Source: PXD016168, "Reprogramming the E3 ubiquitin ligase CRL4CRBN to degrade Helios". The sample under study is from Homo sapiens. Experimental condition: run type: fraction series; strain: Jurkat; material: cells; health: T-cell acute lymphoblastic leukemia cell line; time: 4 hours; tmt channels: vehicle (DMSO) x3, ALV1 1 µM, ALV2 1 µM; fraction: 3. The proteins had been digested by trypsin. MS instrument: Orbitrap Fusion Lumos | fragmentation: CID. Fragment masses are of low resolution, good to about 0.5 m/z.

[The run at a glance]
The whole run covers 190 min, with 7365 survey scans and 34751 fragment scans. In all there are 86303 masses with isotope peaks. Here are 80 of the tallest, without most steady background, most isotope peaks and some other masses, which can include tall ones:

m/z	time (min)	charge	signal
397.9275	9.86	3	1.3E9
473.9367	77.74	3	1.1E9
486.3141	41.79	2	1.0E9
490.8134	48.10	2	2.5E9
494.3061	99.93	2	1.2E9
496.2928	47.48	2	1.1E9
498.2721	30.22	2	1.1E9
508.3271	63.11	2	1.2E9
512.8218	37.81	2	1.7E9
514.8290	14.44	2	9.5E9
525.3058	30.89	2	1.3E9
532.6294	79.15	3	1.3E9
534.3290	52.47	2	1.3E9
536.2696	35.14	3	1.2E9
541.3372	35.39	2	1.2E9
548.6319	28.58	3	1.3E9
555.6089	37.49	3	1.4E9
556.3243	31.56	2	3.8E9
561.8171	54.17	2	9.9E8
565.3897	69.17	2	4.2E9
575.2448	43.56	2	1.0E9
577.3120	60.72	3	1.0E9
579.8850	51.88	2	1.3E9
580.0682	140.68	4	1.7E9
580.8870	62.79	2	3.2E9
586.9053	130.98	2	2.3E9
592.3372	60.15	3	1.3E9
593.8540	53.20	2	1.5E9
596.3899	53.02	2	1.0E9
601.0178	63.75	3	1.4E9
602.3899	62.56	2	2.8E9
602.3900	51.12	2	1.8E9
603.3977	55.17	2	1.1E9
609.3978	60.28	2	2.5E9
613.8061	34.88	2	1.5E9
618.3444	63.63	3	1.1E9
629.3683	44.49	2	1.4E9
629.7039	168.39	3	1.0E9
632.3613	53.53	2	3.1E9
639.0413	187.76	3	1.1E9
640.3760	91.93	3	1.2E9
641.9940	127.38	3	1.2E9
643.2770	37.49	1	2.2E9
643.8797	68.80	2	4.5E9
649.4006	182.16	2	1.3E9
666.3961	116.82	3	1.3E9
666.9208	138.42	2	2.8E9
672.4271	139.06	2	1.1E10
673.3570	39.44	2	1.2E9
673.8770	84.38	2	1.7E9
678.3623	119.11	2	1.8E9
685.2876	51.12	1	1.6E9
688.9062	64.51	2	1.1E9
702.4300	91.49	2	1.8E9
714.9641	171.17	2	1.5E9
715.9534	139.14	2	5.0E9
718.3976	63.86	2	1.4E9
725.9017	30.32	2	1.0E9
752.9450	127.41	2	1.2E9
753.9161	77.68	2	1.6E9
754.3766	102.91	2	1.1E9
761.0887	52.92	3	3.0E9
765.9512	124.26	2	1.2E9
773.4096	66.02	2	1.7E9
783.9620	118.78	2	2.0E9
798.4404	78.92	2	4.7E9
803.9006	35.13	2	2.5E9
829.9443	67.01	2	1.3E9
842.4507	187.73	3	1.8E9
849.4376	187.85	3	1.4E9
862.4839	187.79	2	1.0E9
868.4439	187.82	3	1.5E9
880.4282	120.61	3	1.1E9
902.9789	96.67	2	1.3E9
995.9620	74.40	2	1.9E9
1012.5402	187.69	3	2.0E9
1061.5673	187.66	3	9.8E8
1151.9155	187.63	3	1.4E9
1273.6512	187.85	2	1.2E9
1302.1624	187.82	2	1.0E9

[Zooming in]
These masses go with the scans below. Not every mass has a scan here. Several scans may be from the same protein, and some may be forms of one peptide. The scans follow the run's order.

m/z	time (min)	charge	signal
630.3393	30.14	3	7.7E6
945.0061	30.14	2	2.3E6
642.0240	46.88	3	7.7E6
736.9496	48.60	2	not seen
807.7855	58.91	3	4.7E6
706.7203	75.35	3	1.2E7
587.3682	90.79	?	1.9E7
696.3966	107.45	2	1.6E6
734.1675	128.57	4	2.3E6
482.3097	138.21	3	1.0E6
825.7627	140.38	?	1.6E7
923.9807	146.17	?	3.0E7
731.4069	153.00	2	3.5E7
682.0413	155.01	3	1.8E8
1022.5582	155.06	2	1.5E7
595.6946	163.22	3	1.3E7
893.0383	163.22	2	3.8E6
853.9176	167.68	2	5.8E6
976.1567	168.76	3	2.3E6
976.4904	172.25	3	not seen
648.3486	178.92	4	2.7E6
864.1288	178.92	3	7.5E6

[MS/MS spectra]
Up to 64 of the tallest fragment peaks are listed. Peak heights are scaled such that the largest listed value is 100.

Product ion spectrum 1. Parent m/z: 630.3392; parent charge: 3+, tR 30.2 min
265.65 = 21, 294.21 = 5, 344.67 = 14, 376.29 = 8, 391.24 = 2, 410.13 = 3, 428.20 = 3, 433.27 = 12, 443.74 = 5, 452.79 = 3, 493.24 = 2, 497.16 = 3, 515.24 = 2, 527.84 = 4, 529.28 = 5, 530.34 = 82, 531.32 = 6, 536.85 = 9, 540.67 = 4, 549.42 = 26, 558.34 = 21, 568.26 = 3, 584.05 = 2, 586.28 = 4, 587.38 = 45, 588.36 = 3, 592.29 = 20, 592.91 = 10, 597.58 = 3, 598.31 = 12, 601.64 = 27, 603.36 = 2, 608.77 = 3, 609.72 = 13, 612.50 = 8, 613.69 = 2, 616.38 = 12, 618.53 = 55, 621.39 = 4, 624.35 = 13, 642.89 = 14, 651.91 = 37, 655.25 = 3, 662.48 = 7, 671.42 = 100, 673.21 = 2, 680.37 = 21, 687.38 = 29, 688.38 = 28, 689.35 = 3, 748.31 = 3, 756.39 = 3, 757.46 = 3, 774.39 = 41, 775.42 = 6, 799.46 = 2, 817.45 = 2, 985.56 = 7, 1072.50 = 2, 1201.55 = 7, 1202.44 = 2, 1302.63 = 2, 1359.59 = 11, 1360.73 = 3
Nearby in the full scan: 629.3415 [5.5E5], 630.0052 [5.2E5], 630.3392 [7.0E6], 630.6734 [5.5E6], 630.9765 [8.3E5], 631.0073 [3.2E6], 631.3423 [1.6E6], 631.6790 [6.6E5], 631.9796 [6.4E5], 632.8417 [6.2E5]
Peptide matches:
1. (+229.16)-GDTLASPNSETGPGK(+229.16): 99%
Peaks accounted for: 671.42 = b12-18(2+) or y5-17, 530.34 = y3, 587.38 = y4, 774.39 = b6, 651.91 = b11(2+), 687.38 = b5, 688.38 = y5, 601.64 = b10(2+) or y10(2+), 549.42 = y9-18(2+), 265.65 = y3(2+), 558.34 = y9(2+), 680.37 = b12(2+), 592.29 = b10-18(2+), 344.67 = y5(2+) or b5(2+), 642.89 = b11-18(2+), 624.35 = precursor-18(3+), 433.27 = y2, 598.31 = b4-18, 616.38 = b4, 1359.59 = b12, 536.85 = b9(2+), 376.29 = y1, 985.56 = b8, 1201.55 = b10, 531.32 = y3+i, 775.42 = b6+i, 294.21 = y4(2+), 443.74 = y7-18(2+), 527.84 = b9-18(2+), 748.31 = b14-18(2+), 689.35 = y5+i, 1360.73 = b12+i, 756.39 = b6-18, 452.79 = y7(2+), 1072.50 = b9, 1202.44 = b10+i, 817.45 = y6, 799.46 = y6-18, 1302.63 = b11

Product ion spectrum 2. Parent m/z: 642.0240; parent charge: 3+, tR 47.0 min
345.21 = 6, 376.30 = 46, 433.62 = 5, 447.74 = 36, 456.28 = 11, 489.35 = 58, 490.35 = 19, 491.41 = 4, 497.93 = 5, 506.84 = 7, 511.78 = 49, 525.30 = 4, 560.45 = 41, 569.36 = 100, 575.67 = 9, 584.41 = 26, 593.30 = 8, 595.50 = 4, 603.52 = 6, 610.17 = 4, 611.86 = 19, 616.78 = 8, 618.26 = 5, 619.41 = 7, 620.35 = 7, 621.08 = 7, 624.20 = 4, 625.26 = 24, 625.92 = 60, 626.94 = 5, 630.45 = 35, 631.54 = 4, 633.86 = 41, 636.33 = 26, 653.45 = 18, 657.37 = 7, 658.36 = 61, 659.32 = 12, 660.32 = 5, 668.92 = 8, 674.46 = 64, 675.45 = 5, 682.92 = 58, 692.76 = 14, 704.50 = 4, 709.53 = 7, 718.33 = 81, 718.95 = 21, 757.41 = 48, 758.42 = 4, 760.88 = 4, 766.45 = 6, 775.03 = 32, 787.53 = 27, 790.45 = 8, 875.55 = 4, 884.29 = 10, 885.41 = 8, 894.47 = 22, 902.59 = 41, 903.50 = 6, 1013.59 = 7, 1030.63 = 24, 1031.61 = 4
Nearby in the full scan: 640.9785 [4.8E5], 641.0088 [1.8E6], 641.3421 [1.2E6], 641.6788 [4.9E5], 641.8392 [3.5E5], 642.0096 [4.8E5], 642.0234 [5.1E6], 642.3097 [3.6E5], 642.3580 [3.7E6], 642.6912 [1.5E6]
Peptide matches:
1. (+229.16)-DSPEVHQDLNALK(+229.16): 99%
Peaks accounted for: 569.36 = b8(2+), 718.33 = b11(2+), 674.46 = y4, 658.36 = b4, 625.92 = b9(2+), 682.92 = b10(2+), 489.35 = y2, 511.78 = b7(2+), 757.41 = b5, 376.30 = y1, 560.45 = y3, 633.86 = y9(2+), 902.59 = y6, 447.74 = b6(2+), 775.03 = b12(2+), 787.53 = y5, 636.33 = precursor-18(3+), 584.41 = y8(2+), 1030.63 = y7, 894.47 = b6, 490.35 = y2+i, 659.32 = b4+i, 790.45 = y12(2+), 1013.59 = y7-17, 345.21 = b1, 903.50 = y6+i, 675.45 = y4+i, 1031.61 = y7+i, 758.42 = b5+i

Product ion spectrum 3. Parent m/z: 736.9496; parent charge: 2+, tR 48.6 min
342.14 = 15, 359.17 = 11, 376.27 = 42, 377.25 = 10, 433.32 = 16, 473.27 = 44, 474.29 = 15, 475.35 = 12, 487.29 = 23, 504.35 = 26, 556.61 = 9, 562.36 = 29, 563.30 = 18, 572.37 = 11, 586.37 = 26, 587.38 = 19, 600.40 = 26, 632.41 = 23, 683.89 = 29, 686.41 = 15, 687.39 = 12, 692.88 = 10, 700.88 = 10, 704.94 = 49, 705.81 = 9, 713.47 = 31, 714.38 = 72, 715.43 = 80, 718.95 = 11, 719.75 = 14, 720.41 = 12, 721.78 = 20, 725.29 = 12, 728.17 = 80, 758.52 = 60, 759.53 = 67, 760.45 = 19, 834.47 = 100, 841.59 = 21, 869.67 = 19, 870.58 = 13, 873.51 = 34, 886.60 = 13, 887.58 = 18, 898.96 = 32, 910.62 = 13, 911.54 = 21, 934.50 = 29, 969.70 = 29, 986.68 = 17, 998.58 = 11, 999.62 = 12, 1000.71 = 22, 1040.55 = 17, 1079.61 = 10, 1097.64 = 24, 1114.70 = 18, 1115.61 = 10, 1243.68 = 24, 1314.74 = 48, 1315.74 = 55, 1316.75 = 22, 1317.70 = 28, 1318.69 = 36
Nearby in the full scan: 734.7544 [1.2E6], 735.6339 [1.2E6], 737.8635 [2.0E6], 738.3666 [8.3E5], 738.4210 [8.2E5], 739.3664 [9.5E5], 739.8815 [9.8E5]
Peptide matches:
1. (+229.16)-EQILQQAGK(+229.16): 95%
Peaks accounted for: 728.17 = precursor-18(2+), 376.27 = y1, 873.51 = y6, 713.47 = b4, 969.70 = b6 or y7-17, 504.35 = y3, 600.40 = b3, 1097.64 = b8, 632.41 = y4, 487.29 = b2, 841.59 = b5, 760.45 = y5, 1114.70 = y8, 986.68 = y7, 1040.55 = b7, 433.32 = y2, 572.37 = a3, 359.17 = b1, 1079.61 = b8-18, 1115.61 = y8+i, 377.25 = y1+i

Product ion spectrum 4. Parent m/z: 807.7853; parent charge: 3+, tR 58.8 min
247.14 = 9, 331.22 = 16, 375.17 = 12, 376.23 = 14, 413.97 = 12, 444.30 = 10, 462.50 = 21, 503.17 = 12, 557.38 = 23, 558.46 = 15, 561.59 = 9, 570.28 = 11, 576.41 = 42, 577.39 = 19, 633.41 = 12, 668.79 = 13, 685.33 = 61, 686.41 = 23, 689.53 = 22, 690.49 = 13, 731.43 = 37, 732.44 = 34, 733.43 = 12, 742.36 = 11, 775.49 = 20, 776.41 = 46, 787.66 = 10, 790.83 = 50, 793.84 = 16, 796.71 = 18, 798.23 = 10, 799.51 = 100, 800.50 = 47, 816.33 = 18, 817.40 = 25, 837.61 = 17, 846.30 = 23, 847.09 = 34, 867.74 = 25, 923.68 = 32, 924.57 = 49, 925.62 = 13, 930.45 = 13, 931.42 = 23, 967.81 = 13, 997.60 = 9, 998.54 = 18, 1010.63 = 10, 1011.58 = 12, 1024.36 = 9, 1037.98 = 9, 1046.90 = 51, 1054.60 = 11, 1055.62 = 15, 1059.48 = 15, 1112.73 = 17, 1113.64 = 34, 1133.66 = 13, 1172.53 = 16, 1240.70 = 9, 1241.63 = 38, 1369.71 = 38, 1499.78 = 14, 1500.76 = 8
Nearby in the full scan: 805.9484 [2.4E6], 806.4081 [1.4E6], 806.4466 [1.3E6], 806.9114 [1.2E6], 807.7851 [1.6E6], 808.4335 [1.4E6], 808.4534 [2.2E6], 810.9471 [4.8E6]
Peptide matches:
1. (+229.16)-TPTTTPPETQQSPHLSLK(+229.16): 99%
Peaks accounted for: 576.41 = y3, 731.43 = b5, 923.68 = y6 or b15(2+), 846.30 = y13(2+), 689.53 = y4, 462.50 = y6(2+), 577.39 = y3+i, 331.22 = b1, 376.23 = y1, 690.49 = y4+i, 413.97 = y5(2+), 1054.60 = b8, 1010.63 = y7, 997.60 = y16(2+)

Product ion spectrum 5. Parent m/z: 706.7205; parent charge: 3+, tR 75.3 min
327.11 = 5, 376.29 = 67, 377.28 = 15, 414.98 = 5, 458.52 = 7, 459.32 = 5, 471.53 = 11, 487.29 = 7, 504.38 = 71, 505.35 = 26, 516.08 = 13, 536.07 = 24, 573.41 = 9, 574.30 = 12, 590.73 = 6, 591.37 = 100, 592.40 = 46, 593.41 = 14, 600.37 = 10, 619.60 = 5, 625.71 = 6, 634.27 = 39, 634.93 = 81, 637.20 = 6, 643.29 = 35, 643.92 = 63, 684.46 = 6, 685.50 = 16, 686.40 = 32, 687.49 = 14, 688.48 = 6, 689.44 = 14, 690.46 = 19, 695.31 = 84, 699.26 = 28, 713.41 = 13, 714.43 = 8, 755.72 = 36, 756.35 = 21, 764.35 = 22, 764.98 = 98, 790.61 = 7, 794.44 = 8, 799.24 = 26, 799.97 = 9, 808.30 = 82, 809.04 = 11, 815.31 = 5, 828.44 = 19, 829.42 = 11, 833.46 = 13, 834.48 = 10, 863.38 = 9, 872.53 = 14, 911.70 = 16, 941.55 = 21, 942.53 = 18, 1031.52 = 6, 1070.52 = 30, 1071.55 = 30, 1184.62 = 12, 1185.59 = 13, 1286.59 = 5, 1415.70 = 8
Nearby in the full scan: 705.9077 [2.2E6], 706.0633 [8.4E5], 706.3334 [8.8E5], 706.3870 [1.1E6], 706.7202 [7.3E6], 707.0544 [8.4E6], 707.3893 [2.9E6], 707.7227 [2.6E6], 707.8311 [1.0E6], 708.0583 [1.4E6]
Peptide matches:
1. (+229.16)-NQQLDLENTELSQK(+229.16): 99%
Peaks accounted for: 591.37 = y3, 808.30 = b12(2+), 504.38 = y2, 376.29 = y1, 592.40 = y3+i, 634.27 = b9-18(2+), 755.72 = b11-18(2+), 643.29 = b9(2+), 1070.52 = b7, 505.35 = y2+i, 536.07 = b7(2+), 764.35 = b11(2+), 941.55 = b6, 828.44 = b5, 377.28 = y1+i, 833.46 = y5, 713.41 = b4, 574.30 = y3-17, 1184.62 = b8, 829.42 = b5+i, 600.37 = b3, 573.41 = y3-18, 487.29 = y2-17, 1031.52 = y7-17

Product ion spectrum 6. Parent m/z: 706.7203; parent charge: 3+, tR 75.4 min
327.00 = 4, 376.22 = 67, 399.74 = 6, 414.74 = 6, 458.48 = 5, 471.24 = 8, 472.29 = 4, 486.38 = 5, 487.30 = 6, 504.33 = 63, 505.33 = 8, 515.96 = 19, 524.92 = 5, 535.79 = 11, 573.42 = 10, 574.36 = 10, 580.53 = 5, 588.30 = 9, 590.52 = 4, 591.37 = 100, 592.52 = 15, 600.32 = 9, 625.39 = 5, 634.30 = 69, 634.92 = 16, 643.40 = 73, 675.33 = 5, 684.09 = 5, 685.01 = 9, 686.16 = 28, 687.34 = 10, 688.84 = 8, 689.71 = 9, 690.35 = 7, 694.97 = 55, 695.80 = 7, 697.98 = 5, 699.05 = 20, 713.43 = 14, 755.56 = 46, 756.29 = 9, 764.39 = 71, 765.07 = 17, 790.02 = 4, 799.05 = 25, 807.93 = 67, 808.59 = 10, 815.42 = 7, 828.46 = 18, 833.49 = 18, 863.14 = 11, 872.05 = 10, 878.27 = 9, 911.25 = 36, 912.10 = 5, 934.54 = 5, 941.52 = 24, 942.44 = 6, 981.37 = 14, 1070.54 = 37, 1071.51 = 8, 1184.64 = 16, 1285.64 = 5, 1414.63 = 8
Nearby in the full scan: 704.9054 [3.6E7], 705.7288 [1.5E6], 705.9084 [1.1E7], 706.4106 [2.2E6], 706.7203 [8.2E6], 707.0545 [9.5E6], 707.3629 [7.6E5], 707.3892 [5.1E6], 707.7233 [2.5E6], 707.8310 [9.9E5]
The same precursor as scan 5 and at about the same time. The peaks in common include scan 5's b8, b9(2+), b11(2+), b12(2+), y1, y2, y3 and y5.
Peptide matches:
1. (+229.16)-NQQLDLENTELSQK(+229.16): 99%
Peaks accounted for: 591.37 = y3, 643.40 = b9(2+), 764.39 = b11(2+), 634.30 = b9-18(2+), 807.93 = b12(2+), 376.22 = y1, 504.33 = y2, 755.56 = b11-18(2+), 1070.54 = b7, 799.05 = b12-18(2+), 941.52 = b6, 699.05 = b10-18(2+), 515.96 = y7-18(2+), 833.49 = y5, 828.46 = b5, 1184.64 = b8, 592.52 = y3+i, 713.43 = b4, 535.79 = b7(2+), 863.14 = b13-18(2+), 872.05 = b13(2+), 573.42 = y3-18, 600.32 = b3, 1414.63 = b10, 471.24 = b6(2+), 1071.51 = b7+i, 505.33 = y2+i, 487.30 = y2-17, 414.74 = b5(2+), 942.44 = b6+i, 934.54 = y6, 1285.64 = b9, 524.92 = y7(2+), 486.38 = y2-18, 472.29 = b2

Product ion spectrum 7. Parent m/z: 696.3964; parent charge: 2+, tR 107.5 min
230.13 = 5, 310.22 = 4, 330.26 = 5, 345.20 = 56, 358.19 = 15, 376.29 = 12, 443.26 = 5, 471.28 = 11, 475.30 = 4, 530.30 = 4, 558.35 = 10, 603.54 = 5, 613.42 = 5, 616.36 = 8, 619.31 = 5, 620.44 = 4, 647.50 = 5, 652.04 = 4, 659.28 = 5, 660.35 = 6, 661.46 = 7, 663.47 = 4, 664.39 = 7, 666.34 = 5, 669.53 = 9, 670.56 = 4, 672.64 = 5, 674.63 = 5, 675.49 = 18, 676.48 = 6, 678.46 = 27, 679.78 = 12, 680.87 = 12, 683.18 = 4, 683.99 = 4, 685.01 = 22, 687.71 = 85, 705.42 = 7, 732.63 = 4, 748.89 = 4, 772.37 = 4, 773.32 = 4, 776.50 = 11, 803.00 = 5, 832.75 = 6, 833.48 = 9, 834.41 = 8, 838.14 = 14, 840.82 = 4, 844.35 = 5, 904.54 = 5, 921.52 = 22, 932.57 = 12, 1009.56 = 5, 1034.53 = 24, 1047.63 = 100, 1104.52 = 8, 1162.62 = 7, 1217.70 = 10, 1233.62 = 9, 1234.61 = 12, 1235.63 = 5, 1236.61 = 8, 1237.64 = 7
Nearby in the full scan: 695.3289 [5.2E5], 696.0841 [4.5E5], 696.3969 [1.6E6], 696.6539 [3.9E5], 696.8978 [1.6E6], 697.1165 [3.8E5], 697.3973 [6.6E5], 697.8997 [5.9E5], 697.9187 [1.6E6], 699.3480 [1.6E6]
Peptide matches:
1. (+229.16)-QLSFAGVN(+0.98)GLR: 99%
Peaks accounted for: 1047.63 = b8, 687.71 = precursor-18(2+), 345.20 = y3, 1034.53 = y10, 921.52 = y9, 358.19 = b1, 932.57 = b7, 776.50 = b5, 471.28 = b2, 558.35 = b3, 1217.70 = b10, 833.48 = b6, 834.41 = y8, 616.36 = y6, 1104.52 = b9, 705.42 = b4, 330.26 = a1, 530.30 = a3

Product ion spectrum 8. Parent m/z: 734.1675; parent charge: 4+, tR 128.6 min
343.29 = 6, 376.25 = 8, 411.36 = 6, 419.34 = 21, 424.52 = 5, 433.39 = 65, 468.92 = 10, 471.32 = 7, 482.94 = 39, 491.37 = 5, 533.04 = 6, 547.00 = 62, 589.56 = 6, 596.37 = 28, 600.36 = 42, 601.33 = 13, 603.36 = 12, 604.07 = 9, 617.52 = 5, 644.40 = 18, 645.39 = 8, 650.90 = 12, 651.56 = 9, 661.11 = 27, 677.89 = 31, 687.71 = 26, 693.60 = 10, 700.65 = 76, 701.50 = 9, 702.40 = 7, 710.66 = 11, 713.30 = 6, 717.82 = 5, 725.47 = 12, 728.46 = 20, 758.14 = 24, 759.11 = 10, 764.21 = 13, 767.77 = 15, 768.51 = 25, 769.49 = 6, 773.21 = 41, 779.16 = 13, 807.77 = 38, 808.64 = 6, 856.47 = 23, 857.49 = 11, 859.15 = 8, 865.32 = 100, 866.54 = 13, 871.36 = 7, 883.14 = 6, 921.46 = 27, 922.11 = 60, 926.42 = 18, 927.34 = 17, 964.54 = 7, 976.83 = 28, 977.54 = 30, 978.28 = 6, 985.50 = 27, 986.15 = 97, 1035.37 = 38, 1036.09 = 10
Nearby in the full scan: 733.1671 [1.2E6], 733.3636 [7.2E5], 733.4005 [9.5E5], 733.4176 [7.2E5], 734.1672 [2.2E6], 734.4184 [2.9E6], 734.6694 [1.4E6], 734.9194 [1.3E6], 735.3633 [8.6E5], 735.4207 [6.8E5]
Peptide matches:
1. (+229.16)-IQEQHVQIDVDVSK(+229.16)PDLTAALR: 99%
Peaks accounted for: 865.32 = y14(2+) or b5, 700.65 = y11(2+), 433.39 = b5(2+), 547.00 = b7(2+), 600.36 = b3, 482.94 = b6(2+), 807.77 = y13(2+), 1035.37 = y17(2+), 661.11 = b9(2+), 921.46 = y15(2+), 985.50 = y16(2+), 758.14 = y12(2+), 856.47 = y8, 728.46 = b4, 644.40 = y6, 767.77 = b11(2+), 601.33 = b3+i, 603.36 = b8(2+), 650.90 = y10(2+), 710.66 = b10(2+), 857.49 = y8+i, 645.39 = y6+i, 471.32 = b2, 964.54 = b6, 343.29 = b1

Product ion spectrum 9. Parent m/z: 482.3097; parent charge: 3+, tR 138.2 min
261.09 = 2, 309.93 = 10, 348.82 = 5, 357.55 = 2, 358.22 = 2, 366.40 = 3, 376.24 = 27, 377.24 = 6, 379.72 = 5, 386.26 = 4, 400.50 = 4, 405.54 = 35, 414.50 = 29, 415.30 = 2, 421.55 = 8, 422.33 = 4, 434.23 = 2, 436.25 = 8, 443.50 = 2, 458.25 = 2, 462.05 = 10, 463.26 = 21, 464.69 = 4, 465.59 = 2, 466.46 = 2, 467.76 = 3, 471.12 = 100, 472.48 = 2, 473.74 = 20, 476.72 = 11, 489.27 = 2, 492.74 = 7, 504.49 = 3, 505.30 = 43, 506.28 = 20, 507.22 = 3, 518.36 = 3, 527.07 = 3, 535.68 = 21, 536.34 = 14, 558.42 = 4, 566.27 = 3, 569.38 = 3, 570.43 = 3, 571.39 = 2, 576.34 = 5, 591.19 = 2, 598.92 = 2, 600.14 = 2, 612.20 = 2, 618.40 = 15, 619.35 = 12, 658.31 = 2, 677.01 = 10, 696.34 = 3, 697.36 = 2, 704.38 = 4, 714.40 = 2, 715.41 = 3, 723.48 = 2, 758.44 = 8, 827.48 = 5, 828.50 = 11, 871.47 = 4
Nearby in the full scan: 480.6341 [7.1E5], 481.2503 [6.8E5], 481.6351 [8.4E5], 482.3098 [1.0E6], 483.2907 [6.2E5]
Peptide matches:
1. (+229.16)-GVLQSLIEK(+229.16): 99%
Peaks accounted for: 471.12 = b7(2+), 505.30 = y2, 405.54 = b6-18(2+), 414.50 = b6(2+), 376.24 = y1, 535.68 = b8(2+), 473.74 = y6(2+), 618.40 = y3, 476.72 = precursor-18(3+), 462.05 = b7-18(2+), 309.93 = y3(2+), 377.24 = y1+i, 827.48 = b6, 386.26 = b2, 366.40 = y4(2+), 714.40 = b5

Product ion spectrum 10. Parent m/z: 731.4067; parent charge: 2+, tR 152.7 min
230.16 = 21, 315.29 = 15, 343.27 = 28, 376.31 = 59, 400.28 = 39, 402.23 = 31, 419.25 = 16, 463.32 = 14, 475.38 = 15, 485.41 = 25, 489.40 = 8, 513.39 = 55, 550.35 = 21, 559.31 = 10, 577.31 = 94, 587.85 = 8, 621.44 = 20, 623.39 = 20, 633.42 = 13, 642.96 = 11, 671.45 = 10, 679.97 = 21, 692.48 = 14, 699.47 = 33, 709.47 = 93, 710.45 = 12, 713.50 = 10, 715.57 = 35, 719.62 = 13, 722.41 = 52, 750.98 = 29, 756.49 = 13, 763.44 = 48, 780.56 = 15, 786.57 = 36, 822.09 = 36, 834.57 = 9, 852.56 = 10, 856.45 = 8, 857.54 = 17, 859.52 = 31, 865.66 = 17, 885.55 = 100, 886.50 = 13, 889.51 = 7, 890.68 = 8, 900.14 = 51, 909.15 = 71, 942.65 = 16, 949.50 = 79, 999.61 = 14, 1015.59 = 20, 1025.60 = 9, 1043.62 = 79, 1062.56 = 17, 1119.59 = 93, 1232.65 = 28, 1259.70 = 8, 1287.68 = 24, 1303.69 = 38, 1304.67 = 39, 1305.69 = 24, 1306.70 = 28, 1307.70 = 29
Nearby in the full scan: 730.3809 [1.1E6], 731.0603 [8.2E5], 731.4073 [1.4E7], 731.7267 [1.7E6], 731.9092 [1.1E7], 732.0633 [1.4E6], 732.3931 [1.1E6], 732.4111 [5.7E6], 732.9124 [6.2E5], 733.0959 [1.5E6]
Peptide matches:
1. (+229.16)-LGIWGEGTPFR: 99%
Peaks accounted for: 885.55 = b6, 577.31 = y5, 1119.59 = y10, 949.50 = y8, 1043.62 = b8, 513.39 = b3, 722.41 = precursor-18(2+), 763.44 = y7, 400.28 = b2, 699.47 = b4, 402.23 = y3-17, 343.27 = b1, 485.41 = a3, 1287.68 = b10, 1015.59 = a8, 1062.56 = y9, 857.54 = a6, 419.25 = y3, 942.65 = b7, 475.38 = y8(2+), 315.29 = a1, 756.49 = b5, 886.50 = b6+i, 559.31 = y5-18, 671.45 = a4, 1025.60 = b8-18, 1259.70 = a10

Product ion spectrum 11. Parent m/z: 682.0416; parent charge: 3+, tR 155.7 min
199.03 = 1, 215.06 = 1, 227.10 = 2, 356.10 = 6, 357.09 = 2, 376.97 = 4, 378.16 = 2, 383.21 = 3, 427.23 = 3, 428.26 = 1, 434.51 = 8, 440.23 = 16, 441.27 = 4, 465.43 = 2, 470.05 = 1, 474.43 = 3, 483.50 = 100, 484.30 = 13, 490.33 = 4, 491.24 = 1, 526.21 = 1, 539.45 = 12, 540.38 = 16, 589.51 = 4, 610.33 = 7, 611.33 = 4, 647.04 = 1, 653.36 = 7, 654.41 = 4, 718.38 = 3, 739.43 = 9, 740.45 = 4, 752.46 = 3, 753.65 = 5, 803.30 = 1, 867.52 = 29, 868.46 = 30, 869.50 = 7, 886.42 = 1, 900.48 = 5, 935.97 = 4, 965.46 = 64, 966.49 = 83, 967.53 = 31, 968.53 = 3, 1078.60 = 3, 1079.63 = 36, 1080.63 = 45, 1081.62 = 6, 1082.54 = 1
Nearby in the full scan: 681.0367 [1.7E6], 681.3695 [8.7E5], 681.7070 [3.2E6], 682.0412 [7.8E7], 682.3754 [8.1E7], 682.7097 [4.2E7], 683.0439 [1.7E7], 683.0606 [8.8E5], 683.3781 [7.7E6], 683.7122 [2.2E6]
Peptide matches:
1. (+229.16)-FIYVDVLPEEAVGHAR: 99%
Peaks accounted for: 483.50 = y9(2+), 966.49 = b6, 965.46 = y9, 1079.63 = b7, 967.53 = b6+i, 868.46 = y8, 867.52 = b5, 440.23 = y4, 539.45 = y5, 739.43 = y7, 434.51 = y8(2+) or b5(2+), 610.33 = y6, 653.36 = b3, 869.50 = y8+i, 753.65 = b11(2+), 900.48 = b14(2+), 589.51 = y11(2+), 740.45 = y7+i, 654.41 = b3+i, 935.97 = b15(2+), 441.27 = y4+i, 490.33 = b2, 383.21 = y3, 752.46 = b4, 1078.60 = y10, 491.24 = b2+i

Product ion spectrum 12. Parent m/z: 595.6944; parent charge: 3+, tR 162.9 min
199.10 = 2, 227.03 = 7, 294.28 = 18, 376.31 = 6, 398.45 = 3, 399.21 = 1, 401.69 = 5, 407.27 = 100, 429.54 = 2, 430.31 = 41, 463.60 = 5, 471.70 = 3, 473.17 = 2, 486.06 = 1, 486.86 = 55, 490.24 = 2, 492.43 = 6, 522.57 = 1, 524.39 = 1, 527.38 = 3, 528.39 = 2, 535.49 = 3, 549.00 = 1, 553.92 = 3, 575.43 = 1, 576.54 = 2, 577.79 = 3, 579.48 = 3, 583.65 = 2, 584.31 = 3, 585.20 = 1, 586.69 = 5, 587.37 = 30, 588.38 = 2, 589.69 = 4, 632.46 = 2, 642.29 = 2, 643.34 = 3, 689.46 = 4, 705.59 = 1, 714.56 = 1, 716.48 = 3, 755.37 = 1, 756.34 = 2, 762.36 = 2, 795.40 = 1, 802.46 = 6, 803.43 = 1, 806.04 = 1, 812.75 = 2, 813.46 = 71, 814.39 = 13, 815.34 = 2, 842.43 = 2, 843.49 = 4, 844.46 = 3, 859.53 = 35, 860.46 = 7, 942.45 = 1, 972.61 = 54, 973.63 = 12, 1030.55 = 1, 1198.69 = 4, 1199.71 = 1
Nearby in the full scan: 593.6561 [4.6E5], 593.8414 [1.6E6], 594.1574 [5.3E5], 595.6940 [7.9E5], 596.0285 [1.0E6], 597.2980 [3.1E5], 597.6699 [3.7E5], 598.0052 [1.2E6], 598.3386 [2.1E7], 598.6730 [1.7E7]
Peptide matches:
1. (+229.16)-AAFIGIGLPEPNK(+229.16): 99%
Peaks accounted for: 407.27 = y5(2+), 813.46 = y5, 486.86 = b8(2+), 972.61 = b8, 430.31 = b7(2+), 859.53 = b7, 587.37 = y3, 294.28 = y3(2+), 814.39 = y5+i, 973.63 = b8+i, 860.46 = b7+i, 376.31 = y1, 802.46 = b6, 492.43 = y7(2+), 401.69 = b6(2+), 1198.69 = b10, 589.69 = precursor-18(3+), 689.46 = b5, 716.48 = y4, 535.49 = b9(2+), 577.79 = y9(2+), 490.24 = y2, 632.46 = b4, 588.38 = y3+i, 803.43 = b6+i, 1199.71 = b10+i

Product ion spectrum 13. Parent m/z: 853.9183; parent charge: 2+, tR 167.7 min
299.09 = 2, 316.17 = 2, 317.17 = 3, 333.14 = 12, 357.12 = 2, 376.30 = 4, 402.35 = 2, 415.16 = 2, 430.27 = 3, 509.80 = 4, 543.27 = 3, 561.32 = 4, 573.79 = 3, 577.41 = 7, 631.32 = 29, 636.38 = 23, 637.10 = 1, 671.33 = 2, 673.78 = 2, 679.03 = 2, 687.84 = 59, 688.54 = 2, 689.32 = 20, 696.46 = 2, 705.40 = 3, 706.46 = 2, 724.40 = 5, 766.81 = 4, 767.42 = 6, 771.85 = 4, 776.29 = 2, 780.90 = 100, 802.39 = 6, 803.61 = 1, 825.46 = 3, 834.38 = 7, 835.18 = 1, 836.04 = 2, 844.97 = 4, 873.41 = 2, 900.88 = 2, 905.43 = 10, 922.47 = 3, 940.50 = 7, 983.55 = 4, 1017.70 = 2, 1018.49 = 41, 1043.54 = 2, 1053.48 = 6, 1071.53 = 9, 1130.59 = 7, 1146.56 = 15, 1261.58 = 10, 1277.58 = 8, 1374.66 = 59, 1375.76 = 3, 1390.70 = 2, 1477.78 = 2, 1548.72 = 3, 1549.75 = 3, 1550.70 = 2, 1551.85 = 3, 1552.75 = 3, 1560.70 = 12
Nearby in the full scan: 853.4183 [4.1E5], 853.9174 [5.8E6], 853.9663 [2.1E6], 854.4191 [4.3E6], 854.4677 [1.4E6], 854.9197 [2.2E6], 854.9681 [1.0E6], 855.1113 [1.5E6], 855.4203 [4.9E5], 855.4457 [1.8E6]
Peptide matches:
1. (+229.16)-MTDQEAIQDLWQ: 99%
Peaks accounted for: 1374.66 = b10, 1018.49 = b7, 689.32 = y5, 1146.56 = b8, 333.14 = y2, 1560.70 = b11, 905.43 = b6, 1261.58 = b9, 577.41 = b3, 834.38 = b5, 1130.59 = y9, 802.39 = y6, 561.32 = y4, 844.97 = precursor-18(2+), 543.27 = y4-18, 1375.76 = b10+i, 705.40 = b4, 316.17 = y2-17, 873.41 = y7, 671.33 = y5-18, 835.18 = b5+i

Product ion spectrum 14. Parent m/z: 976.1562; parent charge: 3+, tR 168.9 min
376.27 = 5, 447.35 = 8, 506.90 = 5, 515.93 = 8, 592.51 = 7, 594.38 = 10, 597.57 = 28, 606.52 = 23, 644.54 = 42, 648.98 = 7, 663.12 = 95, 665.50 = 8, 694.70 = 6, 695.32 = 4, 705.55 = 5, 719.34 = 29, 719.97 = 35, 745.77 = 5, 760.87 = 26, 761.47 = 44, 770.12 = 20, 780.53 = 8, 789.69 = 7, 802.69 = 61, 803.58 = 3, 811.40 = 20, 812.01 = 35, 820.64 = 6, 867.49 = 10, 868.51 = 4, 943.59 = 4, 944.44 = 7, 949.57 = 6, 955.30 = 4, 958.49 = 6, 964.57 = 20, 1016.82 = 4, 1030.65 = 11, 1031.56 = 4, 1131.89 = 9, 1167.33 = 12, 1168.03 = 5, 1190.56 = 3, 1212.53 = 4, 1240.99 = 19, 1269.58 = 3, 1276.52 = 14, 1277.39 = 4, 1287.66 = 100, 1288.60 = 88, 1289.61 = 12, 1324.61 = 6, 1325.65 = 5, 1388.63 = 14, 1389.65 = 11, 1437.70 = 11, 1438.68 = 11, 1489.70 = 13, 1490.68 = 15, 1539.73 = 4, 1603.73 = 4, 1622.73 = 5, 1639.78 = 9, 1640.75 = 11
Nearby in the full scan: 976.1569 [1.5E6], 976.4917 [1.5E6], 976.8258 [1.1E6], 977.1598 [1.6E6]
Peptide matches:
1. (+229.16)-LHFSC(+57.02)SSYLITTPC(+57.02)YSDAFAK(+229.16): 99%
Peaks accounted for: 1287.66 = y9, 663.12 = b9(2+), 1288.60 = y9+i, 644.54 = y9(2+), 719.34 = b10(2+), 760.87 = b11-18(2+), 606.52 = b8(2+), 811.40 = b12-18(2+), 770.12 = b11(2+), 1240.99 = b19(2+), 1276.52 = b20(2+), 1388.63 = y10, 1489.70 = y11, 1167.33 = b18(2+), 1030.65 = b15(2+) or y7, 1437.70 = b10, 1389.65 = y10+i, 1438.68 = b10+i, 867.49 = y6, 594.38 = y3, 1639.78 = b12, 1131.89 = b17(2+), 665.50 = y4, 780.53 = y5, 447.35 = y2, 1324.61 = b9, 694.70 = y10(2+), 820.64 = b12(2+), 376.27 = y1, 1325.65 = b9+i, 868.51 = y6+i, 1190.56 = y8, 1269.58 = y9-18

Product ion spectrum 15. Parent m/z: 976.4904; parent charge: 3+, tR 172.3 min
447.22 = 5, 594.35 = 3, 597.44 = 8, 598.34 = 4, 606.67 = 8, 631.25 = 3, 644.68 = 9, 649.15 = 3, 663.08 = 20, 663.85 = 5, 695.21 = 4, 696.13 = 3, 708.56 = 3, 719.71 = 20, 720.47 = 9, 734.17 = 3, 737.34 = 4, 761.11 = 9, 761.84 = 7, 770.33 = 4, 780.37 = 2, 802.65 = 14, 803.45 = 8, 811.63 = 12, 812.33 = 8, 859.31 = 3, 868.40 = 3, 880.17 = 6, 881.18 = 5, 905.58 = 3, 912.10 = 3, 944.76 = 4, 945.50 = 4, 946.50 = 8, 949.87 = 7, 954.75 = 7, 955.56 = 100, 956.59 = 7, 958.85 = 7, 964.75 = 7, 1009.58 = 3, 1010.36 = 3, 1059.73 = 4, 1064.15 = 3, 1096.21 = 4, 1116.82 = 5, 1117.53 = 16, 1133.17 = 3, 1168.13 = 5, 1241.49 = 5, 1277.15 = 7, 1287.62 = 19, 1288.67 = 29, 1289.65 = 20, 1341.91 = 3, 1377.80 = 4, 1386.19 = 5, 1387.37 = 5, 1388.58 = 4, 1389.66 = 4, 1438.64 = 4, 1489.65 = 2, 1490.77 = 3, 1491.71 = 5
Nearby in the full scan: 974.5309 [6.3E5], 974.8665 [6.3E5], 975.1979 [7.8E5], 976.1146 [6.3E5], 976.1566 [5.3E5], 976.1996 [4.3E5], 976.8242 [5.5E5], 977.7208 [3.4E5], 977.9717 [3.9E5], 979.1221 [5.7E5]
Peptide matches:
1. (+229.16)-LHFSC(+57.02)SSYLITTPC(+57.02)YSDAFAK(+229.16) picked at isotope +1: 75%
Peaks accounted for: 663.08 = b9(2+), 719.71 = b10(2+), 1287.62 = y9, 811.63 = b12-18(2+), 644.68 = y9(2+), 761.11 = b11-18(2+), 597.44 = b8-18(2+), 447.22 = y2, 1490.77 = y11+i, 594.35 = y3, 1489.65 = y11, 780.37 = y5

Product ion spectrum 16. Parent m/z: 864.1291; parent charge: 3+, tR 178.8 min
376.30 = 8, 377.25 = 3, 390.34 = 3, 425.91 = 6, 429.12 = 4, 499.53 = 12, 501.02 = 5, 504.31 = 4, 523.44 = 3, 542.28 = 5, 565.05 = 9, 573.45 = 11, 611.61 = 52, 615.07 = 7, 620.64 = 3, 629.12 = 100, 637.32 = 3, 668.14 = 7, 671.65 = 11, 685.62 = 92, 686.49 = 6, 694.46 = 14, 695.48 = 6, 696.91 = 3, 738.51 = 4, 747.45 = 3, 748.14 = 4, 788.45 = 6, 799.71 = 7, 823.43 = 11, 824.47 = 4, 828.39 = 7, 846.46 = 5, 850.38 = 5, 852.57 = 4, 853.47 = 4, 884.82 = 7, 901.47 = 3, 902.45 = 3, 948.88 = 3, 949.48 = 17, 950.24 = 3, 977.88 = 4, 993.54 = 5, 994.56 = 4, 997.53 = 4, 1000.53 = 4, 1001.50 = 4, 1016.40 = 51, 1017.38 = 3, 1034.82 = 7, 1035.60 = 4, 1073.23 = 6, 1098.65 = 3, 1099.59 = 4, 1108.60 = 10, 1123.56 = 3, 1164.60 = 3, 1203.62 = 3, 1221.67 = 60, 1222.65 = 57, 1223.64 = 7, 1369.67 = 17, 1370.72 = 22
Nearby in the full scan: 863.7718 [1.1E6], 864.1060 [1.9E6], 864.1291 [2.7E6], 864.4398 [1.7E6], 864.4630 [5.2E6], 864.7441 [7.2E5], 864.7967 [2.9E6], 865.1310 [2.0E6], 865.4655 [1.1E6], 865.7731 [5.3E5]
Peptide matches:
1. (+229.16)-LNHNAAFMQIPMGLEGNFK(+229.16): 99%
Peaks accounted for: 629.12 = b9(2+), 685.62 = b10(2+), 1221.67 = y9, 1222.65 = y9+i, 611.61 = y9(2+), 949.48 = b15(2+), 1369.67 = b10, 694.46 = y4, 499.53 = b7(2+), 823.43 = y5, 565.05 = b8(2+), 376.30 = y1, 695.48 = y4+i, 993.54 = y7, 824.47 = y5+i, 997.53 = b7, 994.56 = y7+i, 637.32 = y3, 523.44 = y2, 390.34 = b5(2+), 1203.62 = y9-18, 377.25 = y1+i

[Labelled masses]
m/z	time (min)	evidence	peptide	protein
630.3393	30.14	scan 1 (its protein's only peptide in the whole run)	(+229.16)-GDTLASPNSETGPGK(+229.16)	ARHGAP25 (rests on one peptide)
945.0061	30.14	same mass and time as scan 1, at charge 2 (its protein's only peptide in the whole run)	(+229.16)-GDTLASPNSETGPGK(+229.16)	ARHGAP25 (rests on one peptide)
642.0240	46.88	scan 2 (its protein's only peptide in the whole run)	(+229.16)-DSPEVHQDLNALK(+229.16)	MED9 (rests on one peptide)
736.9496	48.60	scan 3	(+229.16)-EQILQQAGK(+229.16)	NIN
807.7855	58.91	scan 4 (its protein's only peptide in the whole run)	(+229.16)-TPTTTPPETQQSPHLSLK(+229.16)	SGO1 (rests on one peptide)
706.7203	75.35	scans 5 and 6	(+229.16)-NQQLDLENTELSQK(+229.16)	NIN
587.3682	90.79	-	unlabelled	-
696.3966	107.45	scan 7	(+229.16)-QLSFAGVN(+0.98)GLR	KMT2A
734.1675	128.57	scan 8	(+229.16)-IQEQHVQIDVDVSK(+229.16)PDLTAALR	VIM
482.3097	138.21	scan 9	(+229.16)-GVLQSLIEK(+229.16)	SBNO1
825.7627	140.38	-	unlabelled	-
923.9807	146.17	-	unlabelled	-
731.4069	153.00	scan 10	(+229.16)-LGIWGEGTPFR	SBNO1 (or a close relative)
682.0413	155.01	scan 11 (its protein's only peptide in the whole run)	(+229.16)-FIYVDVLPEEAVGHAR	SASH3 (rests on one peptide)
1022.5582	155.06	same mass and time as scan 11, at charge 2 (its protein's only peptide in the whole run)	(+229.16)-FIYVDVLPEEAVGHAR	SASH3 (rests on one peptide)
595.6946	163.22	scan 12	(+229.16)-AAFIGIGLPEPNK(+229.16)	DPYD
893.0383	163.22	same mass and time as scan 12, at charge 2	(+229.16)-AAFIGIGLPEPNK(+229.16)	DPYD
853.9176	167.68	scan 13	(+229.16)-MTDQEAIQDLWQ	NPM1
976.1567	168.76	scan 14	(+229.16)-LHFSC(+57.02)SSYLITTPC(+57.02)YSDAFAK(+229.16)	AP3D1
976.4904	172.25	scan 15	(+229.16)-LHFSC(+57.02)SSYLITTPC(+57.02)YSDAFAK(+229.16) picked at isotope +1 (uncertain)	AP3D1, if the peptide is right
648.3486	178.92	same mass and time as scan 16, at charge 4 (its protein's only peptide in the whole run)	(+229.16)-LNHNAAFMQIPMGLEGNFK(+229.16)	GFM1 (rests on one peptide)
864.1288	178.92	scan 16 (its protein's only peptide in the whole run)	(+229.16)-LNHNAAFMQIPMGLEGNFK(+229.16)	GFM1 (rests on one peptide)

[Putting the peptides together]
- Scans 3, 5 and 6: 2 peptides of Ninein (NIN, Q8N4C6). These scans cover residues 442-450 and 1586-1599 of its 2090 residues.
- Scans 9 and 10: 2 peptides of Protein strawberry notch homolog 1 (SBNO1, A3KN83). These scans cover residues 491-501 and 659-667 of its 1393 residues. 1 of the peptides could also come from a close relative.